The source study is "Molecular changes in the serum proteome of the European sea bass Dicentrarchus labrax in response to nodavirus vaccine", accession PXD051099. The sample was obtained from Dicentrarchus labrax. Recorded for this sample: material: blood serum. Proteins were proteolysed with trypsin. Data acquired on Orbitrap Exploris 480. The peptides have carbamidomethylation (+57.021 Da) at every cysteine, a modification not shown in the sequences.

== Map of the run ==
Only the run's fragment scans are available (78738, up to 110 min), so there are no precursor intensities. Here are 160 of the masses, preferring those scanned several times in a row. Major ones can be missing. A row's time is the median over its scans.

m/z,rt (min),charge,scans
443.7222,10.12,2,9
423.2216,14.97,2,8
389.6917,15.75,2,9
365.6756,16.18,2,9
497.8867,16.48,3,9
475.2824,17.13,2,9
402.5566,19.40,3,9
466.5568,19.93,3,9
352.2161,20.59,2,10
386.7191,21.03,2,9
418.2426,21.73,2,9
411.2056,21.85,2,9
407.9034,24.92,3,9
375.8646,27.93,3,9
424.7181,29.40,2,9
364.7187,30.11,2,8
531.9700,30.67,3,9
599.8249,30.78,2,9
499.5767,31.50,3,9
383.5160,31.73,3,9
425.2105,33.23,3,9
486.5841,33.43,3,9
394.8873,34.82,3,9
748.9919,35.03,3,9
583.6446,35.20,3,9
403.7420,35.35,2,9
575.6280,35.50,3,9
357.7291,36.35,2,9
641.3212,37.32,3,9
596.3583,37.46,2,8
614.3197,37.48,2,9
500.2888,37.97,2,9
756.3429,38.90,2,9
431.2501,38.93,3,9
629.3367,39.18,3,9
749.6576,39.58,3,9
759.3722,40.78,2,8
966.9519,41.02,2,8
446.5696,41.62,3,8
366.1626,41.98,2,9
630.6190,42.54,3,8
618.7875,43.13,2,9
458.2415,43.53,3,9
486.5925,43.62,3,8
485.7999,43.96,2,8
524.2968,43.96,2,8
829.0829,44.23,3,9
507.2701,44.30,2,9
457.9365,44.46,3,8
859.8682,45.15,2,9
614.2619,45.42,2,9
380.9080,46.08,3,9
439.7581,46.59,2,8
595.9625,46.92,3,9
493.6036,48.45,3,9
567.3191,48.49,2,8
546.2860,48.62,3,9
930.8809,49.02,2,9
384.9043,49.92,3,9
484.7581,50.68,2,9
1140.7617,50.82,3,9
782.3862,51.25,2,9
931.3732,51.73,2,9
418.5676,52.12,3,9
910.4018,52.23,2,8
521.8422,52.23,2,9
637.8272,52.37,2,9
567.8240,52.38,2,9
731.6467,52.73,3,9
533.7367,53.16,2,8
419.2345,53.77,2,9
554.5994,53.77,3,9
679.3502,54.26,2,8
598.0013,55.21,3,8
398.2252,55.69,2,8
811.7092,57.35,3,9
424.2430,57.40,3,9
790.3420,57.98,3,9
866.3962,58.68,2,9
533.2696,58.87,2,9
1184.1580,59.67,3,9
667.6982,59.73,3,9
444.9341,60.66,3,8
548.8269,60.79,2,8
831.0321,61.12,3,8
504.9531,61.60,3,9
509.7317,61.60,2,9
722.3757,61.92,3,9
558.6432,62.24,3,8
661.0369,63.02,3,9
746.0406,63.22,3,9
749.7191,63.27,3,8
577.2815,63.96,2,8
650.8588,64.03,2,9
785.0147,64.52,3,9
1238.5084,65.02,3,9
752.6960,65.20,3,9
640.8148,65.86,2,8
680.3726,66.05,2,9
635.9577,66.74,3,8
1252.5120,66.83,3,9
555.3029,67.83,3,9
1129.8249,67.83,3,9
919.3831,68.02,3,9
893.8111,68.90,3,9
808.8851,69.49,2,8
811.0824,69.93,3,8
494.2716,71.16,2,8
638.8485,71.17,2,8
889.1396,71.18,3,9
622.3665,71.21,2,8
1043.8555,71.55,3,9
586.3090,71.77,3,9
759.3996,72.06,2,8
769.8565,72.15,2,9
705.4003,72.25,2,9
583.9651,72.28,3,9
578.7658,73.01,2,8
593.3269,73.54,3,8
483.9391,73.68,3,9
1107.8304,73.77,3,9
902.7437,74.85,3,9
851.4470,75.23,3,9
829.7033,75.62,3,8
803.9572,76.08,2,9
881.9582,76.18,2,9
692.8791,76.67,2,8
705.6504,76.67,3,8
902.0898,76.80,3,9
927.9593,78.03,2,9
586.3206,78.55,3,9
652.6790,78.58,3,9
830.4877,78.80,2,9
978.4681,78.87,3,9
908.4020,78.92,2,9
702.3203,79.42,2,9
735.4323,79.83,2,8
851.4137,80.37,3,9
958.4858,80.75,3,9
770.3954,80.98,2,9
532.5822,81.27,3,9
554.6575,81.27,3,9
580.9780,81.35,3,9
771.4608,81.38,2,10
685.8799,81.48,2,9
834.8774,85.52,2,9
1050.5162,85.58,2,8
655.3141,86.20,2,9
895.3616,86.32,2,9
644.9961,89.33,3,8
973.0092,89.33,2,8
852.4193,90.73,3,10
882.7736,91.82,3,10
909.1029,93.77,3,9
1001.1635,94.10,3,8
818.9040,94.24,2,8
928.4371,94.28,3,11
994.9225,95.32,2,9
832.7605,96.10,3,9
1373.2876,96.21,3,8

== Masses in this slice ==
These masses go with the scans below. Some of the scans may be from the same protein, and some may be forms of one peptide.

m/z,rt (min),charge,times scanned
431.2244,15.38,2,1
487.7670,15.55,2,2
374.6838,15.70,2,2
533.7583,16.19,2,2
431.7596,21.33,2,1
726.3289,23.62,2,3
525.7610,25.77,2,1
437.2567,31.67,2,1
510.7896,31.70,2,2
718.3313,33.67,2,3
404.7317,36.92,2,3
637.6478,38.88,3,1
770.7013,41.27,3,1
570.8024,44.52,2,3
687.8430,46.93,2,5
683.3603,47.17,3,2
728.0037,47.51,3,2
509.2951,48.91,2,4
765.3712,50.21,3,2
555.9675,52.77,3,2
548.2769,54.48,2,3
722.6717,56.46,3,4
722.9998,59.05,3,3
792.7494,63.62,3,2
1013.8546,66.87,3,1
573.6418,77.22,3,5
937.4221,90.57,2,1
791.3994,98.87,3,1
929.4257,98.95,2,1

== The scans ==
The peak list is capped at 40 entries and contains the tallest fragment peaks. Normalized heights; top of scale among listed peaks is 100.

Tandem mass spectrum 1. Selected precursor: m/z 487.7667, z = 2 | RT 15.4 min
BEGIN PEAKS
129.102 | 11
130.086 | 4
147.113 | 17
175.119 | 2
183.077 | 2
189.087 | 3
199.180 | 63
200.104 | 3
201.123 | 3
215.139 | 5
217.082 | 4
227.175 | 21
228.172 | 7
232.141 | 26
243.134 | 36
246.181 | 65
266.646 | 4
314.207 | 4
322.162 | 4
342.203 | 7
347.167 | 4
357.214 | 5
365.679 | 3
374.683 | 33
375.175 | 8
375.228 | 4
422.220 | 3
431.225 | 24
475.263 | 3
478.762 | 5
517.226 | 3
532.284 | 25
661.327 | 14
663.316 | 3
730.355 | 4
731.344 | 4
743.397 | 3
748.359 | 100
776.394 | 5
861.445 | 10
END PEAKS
Call: LLSEGKDGR, probability 99%
Protein: Vitellogenin domain-containing protein (pum2, A0A8C4GTF6)
Fragment annotation: {"y1": 175.119, "int(SE-CO)": 189.087, "a2": 199.180, "int(LS)": 201.123, "int(SE)": 217.082, "b2": 227.175, "y2": 232.141, "y5++": 266.646, "b3": 314.207, "y6-H2O++": 322.162, "y3": 347.167, "y7-H2O++": 365.679, "y7++": 374.683, "y8-H2O++": 422.220, "y8++": 431.225, "y4": 475.263, "p-H2O++": 478.762, "y5": 532.284, "y6": 661.327, "y7-H2O": 730.355, "b7": 743.397, "y7": 748.359, "y8": 861.445}

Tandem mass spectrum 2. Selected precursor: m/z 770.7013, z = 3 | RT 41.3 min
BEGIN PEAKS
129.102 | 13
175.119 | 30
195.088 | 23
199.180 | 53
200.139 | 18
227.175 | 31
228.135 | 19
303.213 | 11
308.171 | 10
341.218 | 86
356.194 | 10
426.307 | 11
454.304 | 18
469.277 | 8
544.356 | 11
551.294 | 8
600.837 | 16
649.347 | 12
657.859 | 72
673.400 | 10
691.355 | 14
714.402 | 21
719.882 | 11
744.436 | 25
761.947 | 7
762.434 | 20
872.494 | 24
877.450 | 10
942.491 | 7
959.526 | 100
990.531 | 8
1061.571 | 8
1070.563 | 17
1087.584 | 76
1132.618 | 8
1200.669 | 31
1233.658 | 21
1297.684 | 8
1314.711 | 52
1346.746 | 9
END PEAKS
Call: KIM[Oxidation]DALQDTDVTTHNDFTTK, probability 60%
Protein: Vitellogenin domain-containing protein (pum2, A0A8C4GTF6), if the peptide is right
Fragment annotation: {"y1-H2O": 129.102}

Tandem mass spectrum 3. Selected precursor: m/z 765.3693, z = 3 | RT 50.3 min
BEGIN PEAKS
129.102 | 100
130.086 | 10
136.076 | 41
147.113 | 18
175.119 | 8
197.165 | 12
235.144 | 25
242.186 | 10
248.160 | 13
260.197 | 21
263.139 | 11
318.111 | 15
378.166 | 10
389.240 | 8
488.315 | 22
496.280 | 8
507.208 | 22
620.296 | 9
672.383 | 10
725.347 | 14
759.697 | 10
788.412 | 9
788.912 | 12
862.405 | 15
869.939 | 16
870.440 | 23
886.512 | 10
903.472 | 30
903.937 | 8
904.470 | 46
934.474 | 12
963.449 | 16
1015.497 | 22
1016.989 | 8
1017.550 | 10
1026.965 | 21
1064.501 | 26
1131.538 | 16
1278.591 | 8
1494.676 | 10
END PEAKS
Call: KIMDALQDTDVTTHNDFTTK, probability 99%
Protein: Vitellogenin domain-containing protein (pum2, A0A8C4GTF6)
Fragment annotation: {"y1-H2O": 129.102, "y1-NH3": 130.086, "y1": 147.113, "b2": 242.186, "y2": 248.160, "int(MDA)": 318.111, "y4": 496.280, "b6": 672.383, "y6": 725.347, "p-NH3+++": 759.697, "y7": 862.405, "y16++": 903.937, "y8": 963.449, "y18++": 1026.965, "y9": 1064.501, "b10": 1131.538, "y11": 1278.591, "y13": 1494.676}

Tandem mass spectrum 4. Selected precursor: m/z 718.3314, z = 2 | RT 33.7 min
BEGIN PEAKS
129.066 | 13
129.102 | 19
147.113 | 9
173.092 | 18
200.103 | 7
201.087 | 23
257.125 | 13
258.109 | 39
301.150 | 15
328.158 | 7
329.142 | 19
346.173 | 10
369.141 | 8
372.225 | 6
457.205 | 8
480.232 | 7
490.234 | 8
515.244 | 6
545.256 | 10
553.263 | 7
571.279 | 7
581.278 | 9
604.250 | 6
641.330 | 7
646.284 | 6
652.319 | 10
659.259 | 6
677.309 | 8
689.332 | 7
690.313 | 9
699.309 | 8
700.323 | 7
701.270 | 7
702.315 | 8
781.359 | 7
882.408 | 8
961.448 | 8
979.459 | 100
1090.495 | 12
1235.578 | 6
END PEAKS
Call: AEGAQPTEATAMMK, probability 99%
Protein: Vitellogenin domain-containing protein (pum2, A0A8C4GTF6)
Fragment annotation: {"int(GA)": 129.066, "y1-H2O": 129.102, "y1": 147.113, "a2": 173.092, "int(AQ)": 200.103, "b2": 201.087, "int(GAQ)": 257.125, "b3": 258.109, "a4": 301.150, "b4": 329.142, "b5": 457.205, "y4": 480.232, "y9++": 490.234, "y10-H2O++": 545.256, "y5": 581.278, "y6": 652.319, "y7": 781.359, "y8": 882.408, "y9-H2O": 961.448, "y9": 979.459, "y10-NH3": 1090.495, "y12": 1235.578}

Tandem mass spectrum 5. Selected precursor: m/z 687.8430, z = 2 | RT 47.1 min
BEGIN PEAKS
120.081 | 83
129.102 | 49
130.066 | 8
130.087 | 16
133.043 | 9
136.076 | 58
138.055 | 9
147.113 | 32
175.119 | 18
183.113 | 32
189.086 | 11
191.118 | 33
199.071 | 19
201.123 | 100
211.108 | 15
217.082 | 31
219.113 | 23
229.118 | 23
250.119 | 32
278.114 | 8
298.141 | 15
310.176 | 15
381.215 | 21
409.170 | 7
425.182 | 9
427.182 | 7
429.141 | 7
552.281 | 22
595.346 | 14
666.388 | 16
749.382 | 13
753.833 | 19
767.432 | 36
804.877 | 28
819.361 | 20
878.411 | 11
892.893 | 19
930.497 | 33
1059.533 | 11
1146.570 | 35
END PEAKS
Call: EVSEYTATIAYK, probability 99%
Protein: Vitellogenin domain-containing protein (pum2, A0A8C4GTF6)
Fragment annotation: {"y1-H2O": 129.102, "y1-NH3": 130.087, "imm Y": 136.076, "y1": 147.113, "int(SE-CO)": 189.086, "int(SE-H2O)": 199.071, "a2": 201.123, "b2-H2O": 211.108, "int(SE)": 217.082, "b2": 229.118, "b3-H2O": 298.141, "y2": 310.176, "y3": 381.215, "b4-H2O": 427.182, "y5": 595.346, "y6": 666.388, "y7": 767.432, "y8": 930.497, "y9": 1059.533, "y10": 1146.570}

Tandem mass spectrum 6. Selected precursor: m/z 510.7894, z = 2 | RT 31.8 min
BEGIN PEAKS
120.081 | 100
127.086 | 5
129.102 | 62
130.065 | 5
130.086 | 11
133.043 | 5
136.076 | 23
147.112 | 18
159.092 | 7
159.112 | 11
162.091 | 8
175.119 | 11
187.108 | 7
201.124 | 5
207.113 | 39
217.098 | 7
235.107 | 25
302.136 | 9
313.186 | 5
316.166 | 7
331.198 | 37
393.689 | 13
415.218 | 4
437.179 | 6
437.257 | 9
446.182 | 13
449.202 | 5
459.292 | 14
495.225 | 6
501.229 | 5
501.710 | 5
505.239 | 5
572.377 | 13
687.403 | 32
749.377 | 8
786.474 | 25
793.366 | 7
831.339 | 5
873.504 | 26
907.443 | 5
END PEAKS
Call: FSVDIKPSK, probability 99%
Protein: Vitellogenin domain-containing protein (pum2, A0A8C4GTF6)
Fragment annotation: {"imm F": 120.081, "y1-H2O": 129.102, "y1-NH3": 130.086, "y1": 147.112, "int(SV-CO)": 159.112, "int(SV)": 187.108, "a2": 207.113, "b2-H2O": 217.098, "b2": 235.107, "int(SVD)": 302.136, "y3-H2O": 313.186, "b3-H2O": 316.166, "y3": 331.198, "int(SVDI)": 415.218, "y8++": 437.257, "b4": 449.202, "y4": 459.292, "y5": 572.377, "y6": 687.403, "y7": 786.474, "y8": 873.504}

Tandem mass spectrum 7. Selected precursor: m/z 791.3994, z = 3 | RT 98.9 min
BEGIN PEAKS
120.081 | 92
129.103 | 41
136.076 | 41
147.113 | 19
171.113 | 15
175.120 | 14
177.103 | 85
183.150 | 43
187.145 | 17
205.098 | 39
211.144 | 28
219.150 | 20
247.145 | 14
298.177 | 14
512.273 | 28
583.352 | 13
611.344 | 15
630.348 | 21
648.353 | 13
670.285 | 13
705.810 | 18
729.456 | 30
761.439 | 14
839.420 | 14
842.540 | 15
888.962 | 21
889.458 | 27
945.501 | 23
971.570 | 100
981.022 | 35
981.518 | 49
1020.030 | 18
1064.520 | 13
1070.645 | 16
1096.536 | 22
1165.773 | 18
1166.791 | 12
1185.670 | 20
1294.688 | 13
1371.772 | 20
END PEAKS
Call: GFEPTIDALFGKN[Deamidated]GFFPDTVAK, probability 90%
Protein: Vitellogenin domain-containing protein (pum2, A0A8C4GTF6)
Fragment annotation: {"imm F": 120.081, "y1-H2O": 129.103, "y1": 147.113, "a2": 177.103, "b2": 205.098, "int(PTIDAL)": 611.344, "y6": 630.348, "y19++": 1020.030, "y10": 1096.536}

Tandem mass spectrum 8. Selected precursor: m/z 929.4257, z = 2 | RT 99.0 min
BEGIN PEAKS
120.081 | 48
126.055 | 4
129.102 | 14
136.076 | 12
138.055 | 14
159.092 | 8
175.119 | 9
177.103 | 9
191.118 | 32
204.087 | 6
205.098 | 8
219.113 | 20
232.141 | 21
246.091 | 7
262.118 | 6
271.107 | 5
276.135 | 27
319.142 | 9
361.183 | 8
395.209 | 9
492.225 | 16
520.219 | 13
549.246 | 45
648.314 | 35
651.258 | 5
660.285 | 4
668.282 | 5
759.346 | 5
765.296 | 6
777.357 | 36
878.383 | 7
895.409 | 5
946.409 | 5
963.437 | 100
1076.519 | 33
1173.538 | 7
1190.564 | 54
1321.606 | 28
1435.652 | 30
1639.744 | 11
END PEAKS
Call: AFGFNMNIWEVGMEGR, probability 99%
Protein: Vitellogenin domain-containing protein (pum2, A0A8C4GTF6)
Fragment annotation: {"imm F": 120.081, "imm W": 159.092, "y1": 175.119, "int(FG-CO)": 177.103, "a2": 191.118, "int(FG)": 205.098, "b2": 219.113, "y2": 232.141, "int(NM)": 246.091, "int(FN)": 262.118, "b3": 276.135, "int(GFN)": 319.142, "y3": 361.183, "y4": 492.225, "b5-NH3": 520.219, "y5": 549.246, "y6": 648.314, "b6-NH3": 651.258, "b6": 668.282, "y7-H2O": 759.346, "b7-NH3": 765.296, "y7": 777.357, "b8-NH3": 878.383, "b8": 895.409, "y8-NH3": 946.409, "y8": 963.437, "y9": 1076.519, "y10-NH3": 1173.538, "y10": 1190.564, "y11": 1321.606, "y12": 1435.652, "y14": 1639.744}

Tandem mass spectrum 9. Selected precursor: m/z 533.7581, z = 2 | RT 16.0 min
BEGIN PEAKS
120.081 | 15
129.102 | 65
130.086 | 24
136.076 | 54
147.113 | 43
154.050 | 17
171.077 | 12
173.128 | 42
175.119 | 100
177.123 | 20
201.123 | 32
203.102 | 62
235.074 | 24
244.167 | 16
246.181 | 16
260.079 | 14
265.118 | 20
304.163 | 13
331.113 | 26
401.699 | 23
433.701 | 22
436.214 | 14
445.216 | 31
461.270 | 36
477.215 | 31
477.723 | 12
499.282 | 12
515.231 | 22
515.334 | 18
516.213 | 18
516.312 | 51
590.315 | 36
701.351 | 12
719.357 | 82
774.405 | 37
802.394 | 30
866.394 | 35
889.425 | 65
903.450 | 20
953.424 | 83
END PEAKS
Call: ISM[Oxidation]EESQVK, probability 99%
Protein: Vitellogenin domain-containing protein (pum2, A0A8C4GTF6)
Fragment annotation: {"y1-H2O": 129.102, "y1-NH3": 130.086, "y1": 147.113, "a2": 173.128, "b2": 201.123, "y2": 246.181, "y7-CH4SO++": 401.699, "y7++": 433.701, "y8-CH4SO++": 445.216, "y4": 461.270, "y8++": 477.215, "y5": 590.315, "y6-H2O": 701.351, "y6": 719.357, "y7-CH4SO": 802.394, "y7": 866.394, "y8-CH4SO": 889.425, "y8": 953.424}

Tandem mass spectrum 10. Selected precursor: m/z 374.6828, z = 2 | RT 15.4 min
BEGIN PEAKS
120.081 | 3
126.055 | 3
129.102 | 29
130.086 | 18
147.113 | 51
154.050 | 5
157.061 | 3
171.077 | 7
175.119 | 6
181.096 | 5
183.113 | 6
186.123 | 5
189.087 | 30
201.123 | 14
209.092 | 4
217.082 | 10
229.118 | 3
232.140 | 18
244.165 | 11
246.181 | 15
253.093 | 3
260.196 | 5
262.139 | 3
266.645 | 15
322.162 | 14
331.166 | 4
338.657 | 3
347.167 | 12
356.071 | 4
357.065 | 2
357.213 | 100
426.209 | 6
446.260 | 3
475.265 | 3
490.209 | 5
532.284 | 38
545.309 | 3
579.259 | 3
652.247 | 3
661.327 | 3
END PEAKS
Against scan 1, this peptide measures about 226.17 Da lighter. Shared peaks include that scan's y1, y2, y3, y4, y5, y5++ and y6.
Call: SEGKDGR, probability 99%
Protein: Vitellogenin domain-containing protein (pum2, A0A8C4GTF6)
Fragment annotation: {"y1": 175.119, "a2": 189.087, "b2": 217.082, "y2": 232.140, "y5++": 266.645, "y6-H2O++": 322.162, "y6++": 331.166, "y3": 347.167, "y4": 475.265, "y5": 532.284, "y6": 661.327}

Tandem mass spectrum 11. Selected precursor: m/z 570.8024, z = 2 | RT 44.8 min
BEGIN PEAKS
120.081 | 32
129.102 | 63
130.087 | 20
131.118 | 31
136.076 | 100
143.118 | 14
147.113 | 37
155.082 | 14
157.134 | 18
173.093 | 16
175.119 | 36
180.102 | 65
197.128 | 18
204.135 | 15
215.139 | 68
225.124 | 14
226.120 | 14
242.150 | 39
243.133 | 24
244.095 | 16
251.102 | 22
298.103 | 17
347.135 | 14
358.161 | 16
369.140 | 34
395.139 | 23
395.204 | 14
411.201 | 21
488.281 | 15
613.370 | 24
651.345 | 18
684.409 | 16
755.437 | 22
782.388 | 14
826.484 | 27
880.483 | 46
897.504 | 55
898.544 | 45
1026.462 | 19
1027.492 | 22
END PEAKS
Call: IM[Oxidation]GTELGYIK, probability 90%
Protein: Vitellogenin domain-containing protein (pum2, A0A8C4GTF6)
Fragment annotation: {"y1-H2O": 129.102, "y1-NH3": 130.087, "imm Y": 136.076, "y1": 147.113, "b2-CH4SO": 197.128, "y8": 880.483, "y9": 1027.492}
Apparently also in the isolation window: LEDMYNQVK (2+), giving b2 243.133, b3 358.161, y4 488.281, y5 651.345, y6 782.388, y8 1026.462

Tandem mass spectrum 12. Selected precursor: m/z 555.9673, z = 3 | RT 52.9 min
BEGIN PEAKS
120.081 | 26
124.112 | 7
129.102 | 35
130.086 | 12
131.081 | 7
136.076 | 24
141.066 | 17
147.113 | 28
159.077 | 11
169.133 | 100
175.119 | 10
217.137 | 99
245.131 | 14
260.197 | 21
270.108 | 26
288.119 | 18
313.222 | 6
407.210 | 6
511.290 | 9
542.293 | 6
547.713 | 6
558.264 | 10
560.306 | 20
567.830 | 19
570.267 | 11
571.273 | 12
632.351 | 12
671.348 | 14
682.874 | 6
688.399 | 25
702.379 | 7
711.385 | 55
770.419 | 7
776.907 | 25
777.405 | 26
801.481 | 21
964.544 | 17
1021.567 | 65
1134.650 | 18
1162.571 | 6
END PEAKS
Call: IMGTELGYIKGNELK, probability 99%
Protein: Vitellogenin domain-containing protein (pum2, A0A8C4GTF6)
Fragment annotation: {"y1-H2O": 129.102, "y1-NH3": 130.086, "int(GT-CO)": 131.081, "imm Y": 136.076, "int(GT-H2O)": 141.066, "y1": 147.113, "int(GT)": 159.077, "a2": 217.137, "b2": 245.131, "y2": 260.197, "int(GTE-H2O)": 270.108, "int(GTE)": 288.119, "y9++": 511.290, "y5-H2O": 542.293, "y5": 560.306, "y10++": 567.830, "y11++": 632.351, "y12++": 682.874, "y6": 688.399, "y13-H2O++": 702.379, "y13++": 711.385, "y14++": 776.907, "y14++ isotope": 777.405, "y7": 801.481, "y8": 964.544, "y9": 1021.567, "y10": 1134.650}

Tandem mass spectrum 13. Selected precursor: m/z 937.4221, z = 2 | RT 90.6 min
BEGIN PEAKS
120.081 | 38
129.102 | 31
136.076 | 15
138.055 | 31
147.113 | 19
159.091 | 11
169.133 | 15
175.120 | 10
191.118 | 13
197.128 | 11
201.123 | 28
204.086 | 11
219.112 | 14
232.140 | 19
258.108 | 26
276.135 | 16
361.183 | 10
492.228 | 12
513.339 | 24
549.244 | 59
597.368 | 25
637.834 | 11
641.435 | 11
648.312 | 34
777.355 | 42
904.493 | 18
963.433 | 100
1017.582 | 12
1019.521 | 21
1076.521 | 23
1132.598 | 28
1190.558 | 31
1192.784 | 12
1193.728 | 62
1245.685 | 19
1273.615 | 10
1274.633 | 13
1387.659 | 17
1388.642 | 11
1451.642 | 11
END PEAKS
Relative to scan 8, the neutral mass is about 15.99 Da heavier. Recurring here: that scan's y3, y4, y5, y6, y7, y8, y9 and y10. Moved by the same mass: that scan's y12 to 1451.642.
Call: AFGFNM[Oxidation]NIWEVGMEGR, probability 99%
Protein: Vitellogenin domain-containing protein (pum2, A0A8C4GTF6)
Fragment annotation: {"imm F": 120.081, "imm W": 159.091, "y1": 175.120, "a2": 191.118, "b2": 219.112, "y2": 232.140, "b3": 276.135, "y3": 361.183, "y4": 492.228, "y5": 549.244, "y6": 648.312, "y7": 777.355, "y8": 963.433, "y9": 1076.521, "y10": 1190.558, "y12": 1451.642}
Apparently also in the isolation window: DIPINHSLELIQELPVQNLKPAVVK (3+), giving y1 147.113, y5 513.339, y6 641.435, b9 1019.521, b10 1132.598, b11 1245.685

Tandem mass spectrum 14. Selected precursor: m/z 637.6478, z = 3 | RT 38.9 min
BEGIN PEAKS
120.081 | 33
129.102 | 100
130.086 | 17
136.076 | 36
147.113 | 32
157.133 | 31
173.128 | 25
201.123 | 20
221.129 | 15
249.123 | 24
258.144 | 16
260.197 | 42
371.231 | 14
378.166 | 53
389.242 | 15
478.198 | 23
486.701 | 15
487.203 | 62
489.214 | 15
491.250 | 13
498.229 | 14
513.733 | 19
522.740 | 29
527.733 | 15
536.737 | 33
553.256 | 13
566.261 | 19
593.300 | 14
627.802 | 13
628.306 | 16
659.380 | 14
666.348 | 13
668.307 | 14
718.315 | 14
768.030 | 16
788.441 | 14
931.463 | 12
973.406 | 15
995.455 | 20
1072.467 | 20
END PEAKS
Call: FALKAEGAQPTEATAM[Oxidation]MK, probability 30%; FALKAEGAQPTEATAMM[Oxidation]K, probability 25%
Same sequence; the site is what is uncertain.
Protein: Vitellogenin domain-containing protein (pum2, A0A8C4GTF6), if the peptide is right
Fragment annotation, assuming the first: {"imm F": 120.081, "y1-H2O": 129.102, "y1-NH3": 130.086, "y1": 147.113, "y9++": 498.229, "y10-H2O++": 553.256, "y6": 668.307, "b8": 788.441, "y9": 995.455}

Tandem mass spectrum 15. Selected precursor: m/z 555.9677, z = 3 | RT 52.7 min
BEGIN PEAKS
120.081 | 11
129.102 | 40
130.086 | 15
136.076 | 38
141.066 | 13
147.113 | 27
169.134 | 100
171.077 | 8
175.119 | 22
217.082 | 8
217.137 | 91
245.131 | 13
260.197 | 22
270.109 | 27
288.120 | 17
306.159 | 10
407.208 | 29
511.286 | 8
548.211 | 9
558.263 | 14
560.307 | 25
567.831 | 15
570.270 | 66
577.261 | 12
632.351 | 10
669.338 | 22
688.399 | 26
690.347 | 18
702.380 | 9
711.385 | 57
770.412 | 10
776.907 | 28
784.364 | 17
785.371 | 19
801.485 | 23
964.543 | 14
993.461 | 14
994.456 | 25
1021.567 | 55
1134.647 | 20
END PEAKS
Same precursor as scan 12 and at about the same time. Recurring here: that scan's y8, y9, y9++, y10, y10++, y11++, y13++ and y14++.
Call: IMGTELGYIKGNELK, probability 99%
Protein: Vitellogenin domain-containing protein (pum2, A0A8C4GTF6)
Fragment annotation: {"y1-H2O": 129.102, "y1-NH3": 130.086, "imm Y": 136.076, "y1": 147.113, "a2": 217.137, "b2": 245.131, "y2": 260.197, "int(GTE-H2O)": 270.109, "int(GTE)": 288.120, "y9++": 511.286, "y5": 560.307, "y10++": 567.831, "y11++": 632.351, "y6": 688.399, "y13-H2O++": 702.380, "y13++": 711.385, "y14++": 776.907, "y7": 801.485, "y8": 964.543, "y9": 1021.567, "y10": 1134.647}
Apparently also in the isolation window: KFEDGLSTDVYTMR (3+), giving y1 175.119, y2 306.159, y3 407.208, y4 570.270, b5 577.261, y5 669.338, b6 690.347, y6 784.364

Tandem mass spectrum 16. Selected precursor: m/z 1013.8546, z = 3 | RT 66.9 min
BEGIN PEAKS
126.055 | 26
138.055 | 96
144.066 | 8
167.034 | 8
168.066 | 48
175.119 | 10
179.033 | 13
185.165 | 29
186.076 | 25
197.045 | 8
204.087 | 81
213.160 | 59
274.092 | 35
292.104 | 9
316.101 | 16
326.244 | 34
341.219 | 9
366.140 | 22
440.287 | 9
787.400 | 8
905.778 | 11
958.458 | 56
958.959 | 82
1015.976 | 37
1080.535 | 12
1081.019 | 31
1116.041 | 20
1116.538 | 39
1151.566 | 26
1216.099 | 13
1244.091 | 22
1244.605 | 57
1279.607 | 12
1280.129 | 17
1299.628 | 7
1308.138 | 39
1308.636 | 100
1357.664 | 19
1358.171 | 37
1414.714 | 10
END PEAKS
Call: VLIVGAGQAAMIPHTEGESSCRPLFSGVR, probability 90%
Protein: Vitellogenin domain-containing protein (pum2, A0A8C4GTF6)
Fragment annotation: {"y1": 175.119, "a2": 185.165, "b2": 213.160, "b3": 326.244, "int(IVGA)": 341.219, "y17++": 958.458, "y17++ isotope": 958.959, "y20++": 1116.041, "y20++ isotope": 1116.538, "y21++": 1151.566, "y23++": 1244.091, "y24++": 1279.607, "y25-NH3++": 1299.628, "y25++": 1308.138, "y25++ isotope": 1308.636, "y26++": 1357.664, "y26++ isotope": 1358.171}

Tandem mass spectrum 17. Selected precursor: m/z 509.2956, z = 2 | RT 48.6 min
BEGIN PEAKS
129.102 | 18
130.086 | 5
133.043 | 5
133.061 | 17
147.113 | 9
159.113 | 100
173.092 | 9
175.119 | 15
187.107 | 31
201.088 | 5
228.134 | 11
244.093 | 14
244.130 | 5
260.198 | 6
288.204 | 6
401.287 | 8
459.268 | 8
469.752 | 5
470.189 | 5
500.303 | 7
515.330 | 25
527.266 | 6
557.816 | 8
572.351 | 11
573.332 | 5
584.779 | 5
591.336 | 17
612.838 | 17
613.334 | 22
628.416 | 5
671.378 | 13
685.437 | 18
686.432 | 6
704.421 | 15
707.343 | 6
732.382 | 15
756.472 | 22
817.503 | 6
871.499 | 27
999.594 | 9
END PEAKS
Call: EALLETTLK, probability 99%
Protein: Vitellogenin domain-containing protein (pum2, A0A8C4GTF6)
Fragment annotation: {"y1-H2O": 129.102, "y1-NH3": 130.086, "y1": 147.113, "a2": 173.092, "b2": 201.088, "y2": 260.198, "y5": 591.336, "y6": 704.421, "y7": 817.503}
Apparently also in the isolation window: SVVQDKDAGLNLLR (3+), giving y1 175.119, b2 187.107, y2 288.204, y3 401.287, y4 515.330, y5 628.416, y6 685.437, y7 756.472, y8 871.499, y9 999.594

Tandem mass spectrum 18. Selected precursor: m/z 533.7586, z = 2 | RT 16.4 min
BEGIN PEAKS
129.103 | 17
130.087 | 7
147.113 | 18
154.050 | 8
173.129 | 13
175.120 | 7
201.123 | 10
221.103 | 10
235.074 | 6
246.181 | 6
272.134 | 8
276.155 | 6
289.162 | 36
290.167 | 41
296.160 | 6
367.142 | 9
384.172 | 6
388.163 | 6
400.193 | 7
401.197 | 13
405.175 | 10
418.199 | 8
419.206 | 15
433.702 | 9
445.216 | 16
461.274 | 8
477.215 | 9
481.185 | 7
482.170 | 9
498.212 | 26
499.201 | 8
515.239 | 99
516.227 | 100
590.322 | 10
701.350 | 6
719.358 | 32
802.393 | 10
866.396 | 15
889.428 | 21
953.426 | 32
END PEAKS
Same precursor as scan 9 and at about the same time. Recurring here: that scan's y2, y4, y5, y6, y7, y7++, y8 and y8++.
Call: ISM[Oxidation]EESQVK, probability 99%
Protein: Vitellogenin domain-containing protein (pum2, A0A8C4GTF6)
Fragment annotation: {"y1-H2O": 129.103, "y1-NH3": 130.087, "y1": 147.113, "a2": 173.129, "b2": 201.123, "y2": 246.181, "y7++": 433.702, "y8-CH4SO++": 445.216, "y4": 461.274, "y8++": 477.215, "y5": 590.322, "y6-H2O": 701.350, "y6": 719.358, "y7-CH4SO": 802.393, "y7": 866.396, "y8-CH4SO": 889.428, "y8": 953.426}

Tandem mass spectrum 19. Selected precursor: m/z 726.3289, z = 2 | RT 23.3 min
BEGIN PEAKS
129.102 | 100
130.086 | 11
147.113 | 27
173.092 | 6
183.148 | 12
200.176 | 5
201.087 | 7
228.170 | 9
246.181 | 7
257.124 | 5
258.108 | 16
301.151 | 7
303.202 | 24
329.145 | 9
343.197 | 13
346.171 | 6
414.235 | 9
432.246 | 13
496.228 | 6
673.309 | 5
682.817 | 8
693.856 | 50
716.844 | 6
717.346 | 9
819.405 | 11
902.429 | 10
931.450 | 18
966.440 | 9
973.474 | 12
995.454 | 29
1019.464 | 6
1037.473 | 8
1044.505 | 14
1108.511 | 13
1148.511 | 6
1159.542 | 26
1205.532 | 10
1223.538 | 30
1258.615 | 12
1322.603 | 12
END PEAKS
Call: AEGAQPTEATAMM[Oxidation]K, probability 45%; AEGAQPTEATAM[Oxidation]MK, probability 45%
Same sequence; the site is what is uncertain.
Protein: Vitellogenin domain-containing protein (pum2, A0A8C4GTF6)
Fragment annotation, assuming the first: {"y1-H2O": 129.102, "y1-NH3": 130.086, "y1": 147.113, "a2": 173.092, "b2": 201.087, "b3": 258.108, "a4": 301.151, "b4": 329.145, "y4": 496.228, "y9-CH4SO": 931.450, "y9": 995.454}
Apparently also in the isolation window: KVDAAM[Oxidation]CNIEGVK (2+), giving b2 228.170, y2 246.181, y3 303.202, b3 343.197, b4 414.235, y4 432.246, y7 819.405, y8 966.440, b9 1019.464, y9 1037.473, y10 1108.511, b10 1148.511, b11 1205.532, y11 1223.538, y12 1322.603

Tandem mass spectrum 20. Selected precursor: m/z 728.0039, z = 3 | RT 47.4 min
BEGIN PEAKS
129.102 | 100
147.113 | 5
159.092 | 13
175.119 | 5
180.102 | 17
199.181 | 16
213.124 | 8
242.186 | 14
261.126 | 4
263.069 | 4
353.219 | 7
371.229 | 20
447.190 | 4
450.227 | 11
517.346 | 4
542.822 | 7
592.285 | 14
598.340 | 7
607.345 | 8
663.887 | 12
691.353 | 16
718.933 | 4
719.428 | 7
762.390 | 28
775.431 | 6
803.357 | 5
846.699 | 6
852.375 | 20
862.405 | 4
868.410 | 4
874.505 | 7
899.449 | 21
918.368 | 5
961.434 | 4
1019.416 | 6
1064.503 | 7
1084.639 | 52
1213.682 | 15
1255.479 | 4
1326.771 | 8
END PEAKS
Against scan 3, this peptide measures about 112.10 Da lighter. The peaks in common include scan 3's y1, y7 and y9.
Call: IM[Oxidation]DALQDTDVTTHNDFTTK, probability 90%
Protein: Vitellogenin domain-containing protein (pum2, A0A8C4GTF6)
Fragment annotation: {"y1-H2O": 129.102, "y1": 147.113, "b2": 261.126, "b4": 447.190, "b7": 803.357, "y7": 862.405, "y15++": 868.410, "y17++": 961.434, "y9": 1064.503}

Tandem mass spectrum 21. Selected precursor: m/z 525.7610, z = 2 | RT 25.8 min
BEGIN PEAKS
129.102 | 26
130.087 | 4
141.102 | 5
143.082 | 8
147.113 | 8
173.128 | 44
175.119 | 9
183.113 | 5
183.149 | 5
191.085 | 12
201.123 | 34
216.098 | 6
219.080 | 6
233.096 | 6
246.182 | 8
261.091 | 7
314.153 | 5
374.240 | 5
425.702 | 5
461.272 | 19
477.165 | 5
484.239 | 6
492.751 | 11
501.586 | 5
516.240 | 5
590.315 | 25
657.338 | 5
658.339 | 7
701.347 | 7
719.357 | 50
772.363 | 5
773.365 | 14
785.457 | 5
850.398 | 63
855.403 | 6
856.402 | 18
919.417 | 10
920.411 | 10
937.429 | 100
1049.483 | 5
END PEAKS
Relative to scan 9, this peptide measures about 15.99 Da lighter. Recurring here: that scan's b2, y1, y2, y4, y5 and y6. Shifted by that mass, divided by the ion's charge: that scan's y7 to 850.398, y7++ to 425.702, y8 to 937.429.
Call: ISMEESQVK, probability 99%
Protein: Vitellogenin domain-containing protein (pum2, A0A8C4GTF6)
Fragment annotation: {"y1-H2O": 129.102, "y1-NH3": 130.087, "y1": 147.113, "a2": 173.128, "b2-H2O": 183.113, "int(SM-CO)": 191.085, "b2": 201.123, "int(SQ)": 216.098, "int(SM)": 219.080, "int(ME-CO)": 233.096, "y2": 246.182, "int(ME)": 261.091, "b3-H2O": 314.153, "y3": 374.240, "y7++": 425.702, "y4": 461.272, "int(SMEE)": 477.165, "y5": 590.315, "y6-H2O": 701.347, "y6": 719.357, "y7": 850.398, "y8-H2O": 919.417, "y8-NH3": 920.411, "y8": 937.429}

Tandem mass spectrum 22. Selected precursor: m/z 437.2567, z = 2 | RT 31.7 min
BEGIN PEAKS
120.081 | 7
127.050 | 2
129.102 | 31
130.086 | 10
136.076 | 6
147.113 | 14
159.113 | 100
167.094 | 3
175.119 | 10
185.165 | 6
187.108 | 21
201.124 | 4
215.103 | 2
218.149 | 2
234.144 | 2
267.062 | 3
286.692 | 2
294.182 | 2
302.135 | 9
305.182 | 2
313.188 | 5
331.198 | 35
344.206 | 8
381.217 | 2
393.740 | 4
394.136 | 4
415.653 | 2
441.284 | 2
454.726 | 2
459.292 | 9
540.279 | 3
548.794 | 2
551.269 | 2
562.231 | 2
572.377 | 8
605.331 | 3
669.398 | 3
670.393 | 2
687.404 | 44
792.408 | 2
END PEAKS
Relative to scan 6, the neutral mass is about 147.07 Da lighter. Shared peaks include that scan's y1, y3, y4, y5 and y6. Moved by the same mass: scan 6's b4 to 302.135 (b3 here).
Call: SVDIKPSK, probability 99%
Protein: Vitellogenin domain-containing protein (pum2, A0A8C4GTF6)
Fragment annotation: {"y1-H2O": 129.102, "y1-NH3": 130.086, "y1": 147.113, "a2": 159.113, "b2": 187.108, "int(VD)": 215.103, "y2": 234.144, "y5++": 286.692, "b3": 302.135, "y3-H2O": 313.188, "y3": 331.198, "y6++": 344.206, "y7++": 393.740, "y4-H2O": 441.284, "y4": 459.292, "y5": 572.377, "y6-H2O": 669.398, "y6": 687.404}

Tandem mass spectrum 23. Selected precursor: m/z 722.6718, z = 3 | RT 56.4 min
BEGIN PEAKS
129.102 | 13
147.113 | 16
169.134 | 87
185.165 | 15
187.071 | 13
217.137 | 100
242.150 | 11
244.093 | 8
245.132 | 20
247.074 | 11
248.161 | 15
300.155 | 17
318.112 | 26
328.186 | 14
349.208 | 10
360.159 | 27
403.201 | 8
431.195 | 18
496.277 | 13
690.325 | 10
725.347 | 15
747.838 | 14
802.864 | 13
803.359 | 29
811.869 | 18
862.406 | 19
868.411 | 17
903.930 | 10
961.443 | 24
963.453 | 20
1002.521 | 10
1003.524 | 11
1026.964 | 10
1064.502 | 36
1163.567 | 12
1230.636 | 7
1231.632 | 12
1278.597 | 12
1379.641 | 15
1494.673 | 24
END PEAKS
Relative to scan 20, this peptide measures about 16.00 Da lighter. Recurring here: that scan's y1, y7, y9, y15++ and y17++. Moved by the same mass: that scan's b2 to 245.132, b4 to 431.195.
Call: IMDALQDTDVTTHNDFTTK, probability 99%
Protein: Vitellogenin domain-containing protein (pum2, A0A8C4GTF6)
Fragment annotation: {"y1-H2O": 129.102, "y1": 147.113, "int(DA)": 187.071, "a2": 217.137, "int(LQ)": 242.150, "int(QD)": 244.093, "b2": 245.132, "int(MD)": 247.074, "y2": 248.161, "int(DAL)": 300.155, "int(MDA)": 318.112, "y3": 349.208, "b3": 360.159, "a4": 403.201, "b4": 431.195, "y4": 496.277, "y12++": 690.325, "y6": 725.347, "y13++": 747.838, "y14-H2O++": 802.864, "y14-NH3++": 803.359, "y14++": 811.869, "y7": 862.406, "y15++": 868.411, "y16++": 903.930, "y17++": 961.443, "y8": 963.453, "y18++": 1026.964, "y9": 1064.502, "y10": 1163.567, "y11": 1278.597, "y12": 1379.641, "y13": 1494.673}

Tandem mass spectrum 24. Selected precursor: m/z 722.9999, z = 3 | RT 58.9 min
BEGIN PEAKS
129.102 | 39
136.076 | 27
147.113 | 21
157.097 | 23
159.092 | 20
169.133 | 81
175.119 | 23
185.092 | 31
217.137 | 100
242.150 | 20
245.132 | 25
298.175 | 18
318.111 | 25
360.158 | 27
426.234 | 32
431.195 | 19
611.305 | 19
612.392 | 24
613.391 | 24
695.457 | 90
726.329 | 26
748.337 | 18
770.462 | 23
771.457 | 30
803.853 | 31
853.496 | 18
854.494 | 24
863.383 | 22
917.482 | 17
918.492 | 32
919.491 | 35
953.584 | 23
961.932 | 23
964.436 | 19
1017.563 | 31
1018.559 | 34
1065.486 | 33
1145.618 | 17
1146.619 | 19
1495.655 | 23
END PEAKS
Relative to scan 23, the neutral mass is about 0.98 Da heavier. Recurring here: scan 23's b2, b3, b4 and y1. Shifted by that mass: scan 23's y6 to 726.329, y7 to 863.383, y8 to 964.436, y9 to 1065.486, y13 to 1495.655.
Call: IMDALQDTDVTTHN[Deamidated]DFTTK, probability 98%
Protein: Vitellogenin domain-containing protein (pum2, A0A8C4GTF6)
Fragment annotation: {"y1-H2O": 129.102, "y1": 147.113, "a2": 217.137, "b2": 245.132, "int(MDA)": 318.111, "b3": 360.158, "b4": 431.195, "y5": 611.305, "y6": 726.329, "y13++": 748.337, "y14-NH3++": 803.853, "y7": 863.383, "y17++": 961.932, "y8": 964.436, "y9": 1065.486, "y13": 1495.655}

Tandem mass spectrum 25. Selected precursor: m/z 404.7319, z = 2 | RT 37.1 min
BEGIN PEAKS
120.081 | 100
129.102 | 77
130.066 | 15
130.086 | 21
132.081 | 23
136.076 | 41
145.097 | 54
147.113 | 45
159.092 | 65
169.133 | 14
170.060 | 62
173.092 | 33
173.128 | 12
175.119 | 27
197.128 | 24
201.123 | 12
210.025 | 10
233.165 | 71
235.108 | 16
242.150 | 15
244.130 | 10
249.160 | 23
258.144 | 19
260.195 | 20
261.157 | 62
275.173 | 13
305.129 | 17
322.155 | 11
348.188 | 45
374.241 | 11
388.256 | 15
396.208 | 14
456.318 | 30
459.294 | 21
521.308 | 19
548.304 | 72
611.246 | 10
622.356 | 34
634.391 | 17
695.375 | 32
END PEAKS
Call: LFSISNK, probability 95%
Protein: Vitellogenin domain-containing protein (pum2, A0A8C4GTF6)
Fragment annotation: {"imm F": 120.081, "y1-H2O": 129.102, "y1-NH3": 130.086, "y1": 147.113, "a2": 233.165, "y2-NH3": 244.130, "b2": 261.157, "b3": 348.188, "p-NH3++": 396.208, "b5": 548.304, "y6": 695.375}

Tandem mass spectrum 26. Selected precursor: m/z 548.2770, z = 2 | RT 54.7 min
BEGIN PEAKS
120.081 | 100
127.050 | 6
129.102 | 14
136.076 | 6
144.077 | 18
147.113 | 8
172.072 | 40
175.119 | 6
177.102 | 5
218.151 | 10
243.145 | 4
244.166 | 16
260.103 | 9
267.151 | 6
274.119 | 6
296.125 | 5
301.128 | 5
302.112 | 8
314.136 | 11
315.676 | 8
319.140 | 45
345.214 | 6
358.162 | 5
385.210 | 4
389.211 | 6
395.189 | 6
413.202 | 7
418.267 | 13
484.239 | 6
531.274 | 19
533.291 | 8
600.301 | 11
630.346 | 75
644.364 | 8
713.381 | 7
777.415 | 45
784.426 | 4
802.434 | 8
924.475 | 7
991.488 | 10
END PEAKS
Call: NGFFPDTVAK, probability 99%
Protein: Vitellogenin domain-containing protein (pum2, A0A8C4GTF6)
Fragment annotation: {"imm F": 120.081, "y1-H2O": 129.102, "a2": 144.077, "y1": 147.113, "b2": 172.072, "y2": 218.151, "y5++": 267.151, "int(PDT-H2O)": 296.125, "b3-H2O": 301.128, "b3-NH3": 302.112, "int(PDT)": 314.136, "y6++": 315.676, "b3": 319.140, "y7++": 389.211, "int(PDTV)": 413.202, "y4": 418.267, "int(PDTVA)": 484.239, "y5": 533.291, "y6": 630.346, "y7": 777.415, "y8": 924.475}
Apparently also in the isolation window: NKLDELEGTIADTPK (3+), giving b2 243.145, y2 244.166, y3 345.214, y5 531.274, b5 600.301, y6 644.364, b6 713.381, y8 802.434

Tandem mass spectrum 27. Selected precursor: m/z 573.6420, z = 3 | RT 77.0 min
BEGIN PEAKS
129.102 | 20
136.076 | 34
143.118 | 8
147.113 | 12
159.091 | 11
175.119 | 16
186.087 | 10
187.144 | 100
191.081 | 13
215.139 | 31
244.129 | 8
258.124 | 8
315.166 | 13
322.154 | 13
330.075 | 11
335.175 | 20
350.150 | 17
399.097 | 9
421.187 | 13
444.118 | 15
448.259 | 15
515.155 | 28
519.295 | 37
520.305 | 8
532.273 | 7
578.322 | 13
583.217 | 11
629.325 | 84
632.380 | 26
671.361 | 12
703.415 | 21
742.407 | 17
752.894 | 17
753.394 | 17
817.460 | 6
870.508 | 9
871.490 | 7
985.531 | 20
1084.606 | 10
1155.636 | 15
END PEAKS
Call: TLYWAVDKIPELDR, probability 99%
Protein: Vitellogenin domain-containing protein (pum2, A0A8C4GTF6)
Fragment annotation: {"imm Y": 136.076, "imm W": 159.091, "y1": 175.119, "a2": 187.144, "b2": 215.139, "int(DK)": 244.129, "y4-NH3++": 258.124, "y5++": 315.166, "int(YW-CO)": 322.154, "int(YW)": 350.150, "int(YWA)": 421.187, "y4": 532.273, "y10++": 578.322, "y5": 629.325, "y11++": 671.361, "y6": 742.407, "y12++": 752.894, "y12++ isotope": 753.394, "y7": 870.508, "y8": 985.531, "y9": 1084.606, "y10": 1155.636}

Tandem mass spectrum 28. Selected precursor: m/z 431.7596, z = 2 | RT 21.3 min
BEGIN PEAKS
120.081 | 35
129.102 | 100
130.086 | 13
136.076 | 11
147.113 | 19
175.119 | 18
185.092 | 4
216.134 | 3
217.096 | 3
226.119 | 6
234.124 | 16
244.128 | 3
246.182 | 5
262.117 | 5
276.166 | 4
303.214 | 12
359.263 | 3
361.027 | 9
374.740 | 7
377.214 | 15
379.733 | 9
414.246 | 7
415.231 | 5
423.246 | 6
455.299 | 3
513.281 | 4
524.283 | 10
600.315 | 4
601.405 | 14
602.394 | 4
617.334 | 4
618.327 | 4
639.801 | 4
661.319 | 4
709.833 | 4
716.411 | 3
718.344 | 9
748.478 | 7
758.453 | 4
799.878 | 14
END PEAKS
Call: NFNKLVK, probability 99%
Protein: Vitellogenin domain-containing protein (pum2, A0A8C4GTF6)
Fragment annotation: {"imm F": 120.081, "y1-H2O": 129.102, "y1-NH3": 130.086, "y1": 147.113, "a2": 234.124, "y2": 246.182, "b2": 262.117, "y3": 359.263, "y6++": 374.740, "p-NH3++": 423.246, "int(NKLV)": 455.299, "b5-NH3": 600.315, "y5": 601.405, "b5": 617.334, "b6": 716.411, "y6": 748.478}

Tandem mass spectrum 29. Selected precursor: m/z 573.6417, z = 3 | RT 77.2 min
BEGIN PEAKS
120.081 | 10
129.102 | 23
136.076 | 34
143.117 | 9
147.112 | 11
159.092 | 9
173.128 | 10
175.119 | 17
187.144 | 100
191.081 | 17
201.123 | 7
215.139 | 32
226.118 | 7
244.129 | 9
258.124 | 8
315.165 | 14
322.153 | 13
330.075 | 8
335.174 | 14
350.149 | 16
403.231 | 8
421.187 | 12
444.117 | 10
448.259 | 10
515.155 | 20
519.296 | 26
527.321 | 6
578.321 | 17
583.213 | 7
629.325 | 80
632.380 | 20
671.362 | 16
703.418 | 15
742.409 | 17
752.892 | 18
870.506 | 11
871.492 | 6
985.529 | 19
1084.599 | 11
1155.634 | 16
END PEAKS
Same precursor as scan 27 and at about the same time. The peaks in common include that scan's y6, y7, y8, y9, y10, y10++, y11++ and y12++.
Call: TLYWAVDKIPELDR, probability 99%
Protein: Vitellogenin domain-containing protein (pum2, A0A8C4GTF6)
Fragment annotation: {"imm Y": 136.076, "imm W": 159.092, "y1": 175.119, "a2": 187.144, "b2": 215.139, "int(DK)": 244.129, "y4-NH3++": 258.124, "y5++": 315.165, "int(YW-CO)": 322.153, "int(YW)": 350.149, "y3": 403.231, "int(YWA)": 421.187, "y10++": 578.321, "y5": 629.325, "y11++": 671.362, "y6": 742.409, "y12++": 752.892, "y7": 870.506, "y8": 985.529, "y9": 1084.599, "y10": 1155.634}

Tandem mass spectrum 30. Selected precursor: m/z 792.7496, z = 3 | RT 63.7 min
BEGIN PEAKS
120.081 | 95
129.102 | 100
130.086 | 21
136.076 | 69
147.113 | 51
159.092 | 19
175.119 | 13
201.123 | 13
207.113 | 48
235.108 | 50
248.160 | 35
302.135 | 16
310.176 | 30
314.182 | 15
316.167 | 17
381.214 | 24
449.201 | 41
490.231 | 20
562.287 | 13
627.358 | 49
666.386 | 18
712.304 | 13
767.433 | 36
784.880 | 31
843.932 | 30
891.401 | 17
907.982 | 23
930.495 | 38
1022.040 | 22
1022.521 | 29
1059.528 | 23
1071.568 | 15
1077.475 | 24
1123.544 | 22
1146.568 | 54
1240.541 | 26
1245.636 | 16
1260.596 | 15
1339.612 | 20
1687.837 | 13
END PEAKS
Compared with scan 5, this peptide measures about 1001.56 Da heavier. Shared peaks include scan 5's y1, y2, y3, y6, y7, y8, y9 and y10.
Call: FSVDIKPSKEVSEYTATIAYK, probability 99%
Protein: Vitellogenin domain-containing protein (pum2, A0A8C4GTF6)
Fragment annotation: {"imm F": 120.081, "y1-H2O": 129.102, "y1-NH3": 130.086, "imm Y": 136.076, "y1": 147.113, "a2": 207.113, "b2": 235.108, "int(SVD)": 302.135, "y2": 310.176, "b3-H2O": 316.167, "y3": 381.214, "b4": 449.201, "b5": 562.287, "y6": 666.386, "y7": 767.433, "y15++": 843.932, "y16++": 907.982, "y8": 930.495, "y18++": 1022.040, "y9": 1059.528, "y19++": 1071.568, "y10": 1146.568, "y11": 1245.636}

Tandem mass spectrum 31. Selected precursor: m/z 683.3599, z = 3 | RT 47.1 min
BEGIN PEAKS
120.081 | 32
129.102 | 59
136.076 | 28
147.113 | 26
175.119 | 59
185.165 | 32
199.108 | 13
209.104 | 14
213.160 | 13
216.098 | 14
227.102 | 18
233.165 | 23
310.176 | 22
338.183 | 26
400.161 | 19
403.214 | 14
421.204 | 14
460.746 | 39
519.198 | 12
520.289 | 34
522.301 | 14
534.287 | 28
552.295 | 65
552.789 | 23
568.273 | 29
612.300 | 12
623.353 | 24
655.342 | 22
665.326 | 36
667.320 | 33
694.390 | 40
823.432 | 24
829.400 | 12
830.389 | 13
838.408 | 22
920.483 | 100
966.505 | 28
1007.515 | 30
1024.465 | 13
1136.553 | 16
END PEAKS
Call: LVKDLQSQESPEATAYLR, probability 99%
Protein: Vitellogenin domain-containing protein (pum2, A0A8C4GTF6)
Fragment annotation: {"imm Y": 136.076, "y1": 175.119, "a2": 185.165, "int(PE-CO)": 199.108, "b2": 213.160, "int(QS)": 216.098, "int(PE)": 227.102, "y7-H2O++": 403.214, "y8++": 460.746, "y4": 522.301, "y5": 623.353, "y12-H2O++": 667.320, "y6": 694.390, "y7": 823.432, "y8": 920.483, "y9": 1007.515, "y10": 1136.553}

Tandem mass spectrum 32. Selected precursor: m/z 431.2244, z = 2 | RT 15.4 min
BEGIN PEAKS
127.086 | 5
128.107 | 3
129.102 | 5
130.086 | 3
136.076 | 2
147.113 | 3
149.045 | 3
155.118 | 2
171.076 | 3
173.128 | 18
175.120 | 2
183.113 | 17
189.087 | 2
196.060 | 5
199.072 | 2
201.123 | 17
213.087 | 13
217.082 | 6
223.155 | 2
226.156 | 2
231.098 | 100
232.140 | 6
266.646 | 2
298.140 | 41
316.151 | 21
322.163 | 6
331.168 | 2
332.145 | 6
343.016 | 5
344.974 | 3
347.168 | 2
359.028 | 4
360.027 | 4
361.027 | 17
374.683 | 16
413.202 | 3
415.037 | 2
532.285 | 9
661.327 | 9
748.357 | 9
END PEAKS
Relative to scan 10, this peptide measures about 113.08 Da heavier. Shared peaks include scan 10's y1, y2, y3, y5, y5++, y6 and y6++.
Call: LSEGKDGR, probability 99%
Protein: Vitellogenin domain-containing protein (pum2, A0A8C4GTF6)
Fragment annotation: {"a2": 173.128, "y1": 175.120, "b2-H2O": 183.113, "b2": 201.123, "y2": 232.140, "y5++": 266.646, "y6-H2O++": 322.163, "y6++": 331.168, "y3": 347.168, "y7++": 374.683, "y5": 532.285, "y6": 661.327, "y7": 748.357}

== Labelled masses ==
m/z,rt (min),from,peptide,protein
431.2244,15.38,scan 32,LSEGKDGR,pum2
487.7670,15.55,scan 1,LLSEGKDGR,pum2
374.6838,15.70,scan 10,SEGKDGR,pum2
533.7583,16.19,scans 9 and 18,ISM[Oxidation]EESQVK,pum2
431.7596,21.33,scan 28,NFNKLVK,pum2
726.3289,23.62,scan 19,AEGAQPTEATAMM[Oxidation]K (site uncertain),pum2
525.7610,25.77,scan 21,ISMEESQVK,pum2
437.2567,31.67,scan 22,SVDIKPSK,pum2
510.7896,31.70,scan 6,FSVDIKPSK,pum2
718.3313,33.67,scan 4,AEGAQPTEATAMMK,pum2
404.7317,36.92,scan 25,LFSISNK,pum2
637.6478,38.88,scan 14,FALKAEGAQPTEATAM[Oxidation]MK (only a guess),"pum2, if the peptide is right"
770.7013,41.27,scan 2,KIM[Oxidation]DALQDTDVTTHNDFTTK (uncertain),"pum2, if the peptide is right"
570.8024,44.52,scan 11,IM[Oxidation]GTELGYIK,pum2
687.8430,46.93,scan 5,EVSEYTATIAYK,pum2
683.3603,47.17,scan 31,LVKDLQSQESPEATAYLR,pum2
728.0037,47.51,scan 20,IM[Oxidation]DALQDTDVTTHNDFTTK,pum2
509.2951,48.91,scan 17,EALLETTLK,pum2
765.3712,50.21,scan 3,KIMDALQDTDVTTHNDFTTK,pum2
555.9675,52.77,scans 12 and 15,IMGTELGYIKGNELK,pum2
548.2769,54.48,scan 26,NGFFPDTVAK,pum2
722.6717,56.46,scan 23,IMDALQDTDVTTHNDFTTK,pum2
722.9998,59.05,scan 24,IMDALQDTDVTTHN[Deamidated]DFTTK,pum2
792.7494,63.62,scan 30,FSVDIKPSKEVSEYTATIAYK,pum2
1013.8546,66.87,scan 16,VLIVGAGQAAMIPHTEGESSCRPLFSGVR,pum2
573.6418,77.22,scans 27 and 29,TLYWAVDKIPELDR,pum2
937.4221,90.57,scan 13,AFGFNM[Oxidation]NIWEVGMEGR,pum2
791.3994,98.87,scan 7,GFEPTIDALFGKN[Deamidated]GFFPDTVAK,pum2
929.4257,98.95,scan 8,AFGFNMNIWEVGMEGR,pum2

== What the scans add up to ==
- Scans 1, 3, 4, 5, 6, 7, 8, 9, 10, 11, 12, 13, 15, 16, 17, 18, 19, 20, 21, 22, 23, 24, 25, 26, 27, 28, 29, 30, 31 and 32: 22 peptides of Vitellogenin domain-containing protein (pum2, A0A8C4GTF6). These scans cover residues 581-600, 632-692, 711-747, 863-871, 883-918, 948-977 and 989-1002 of its 3268 residues. Scans 2 and 14 may belong here too.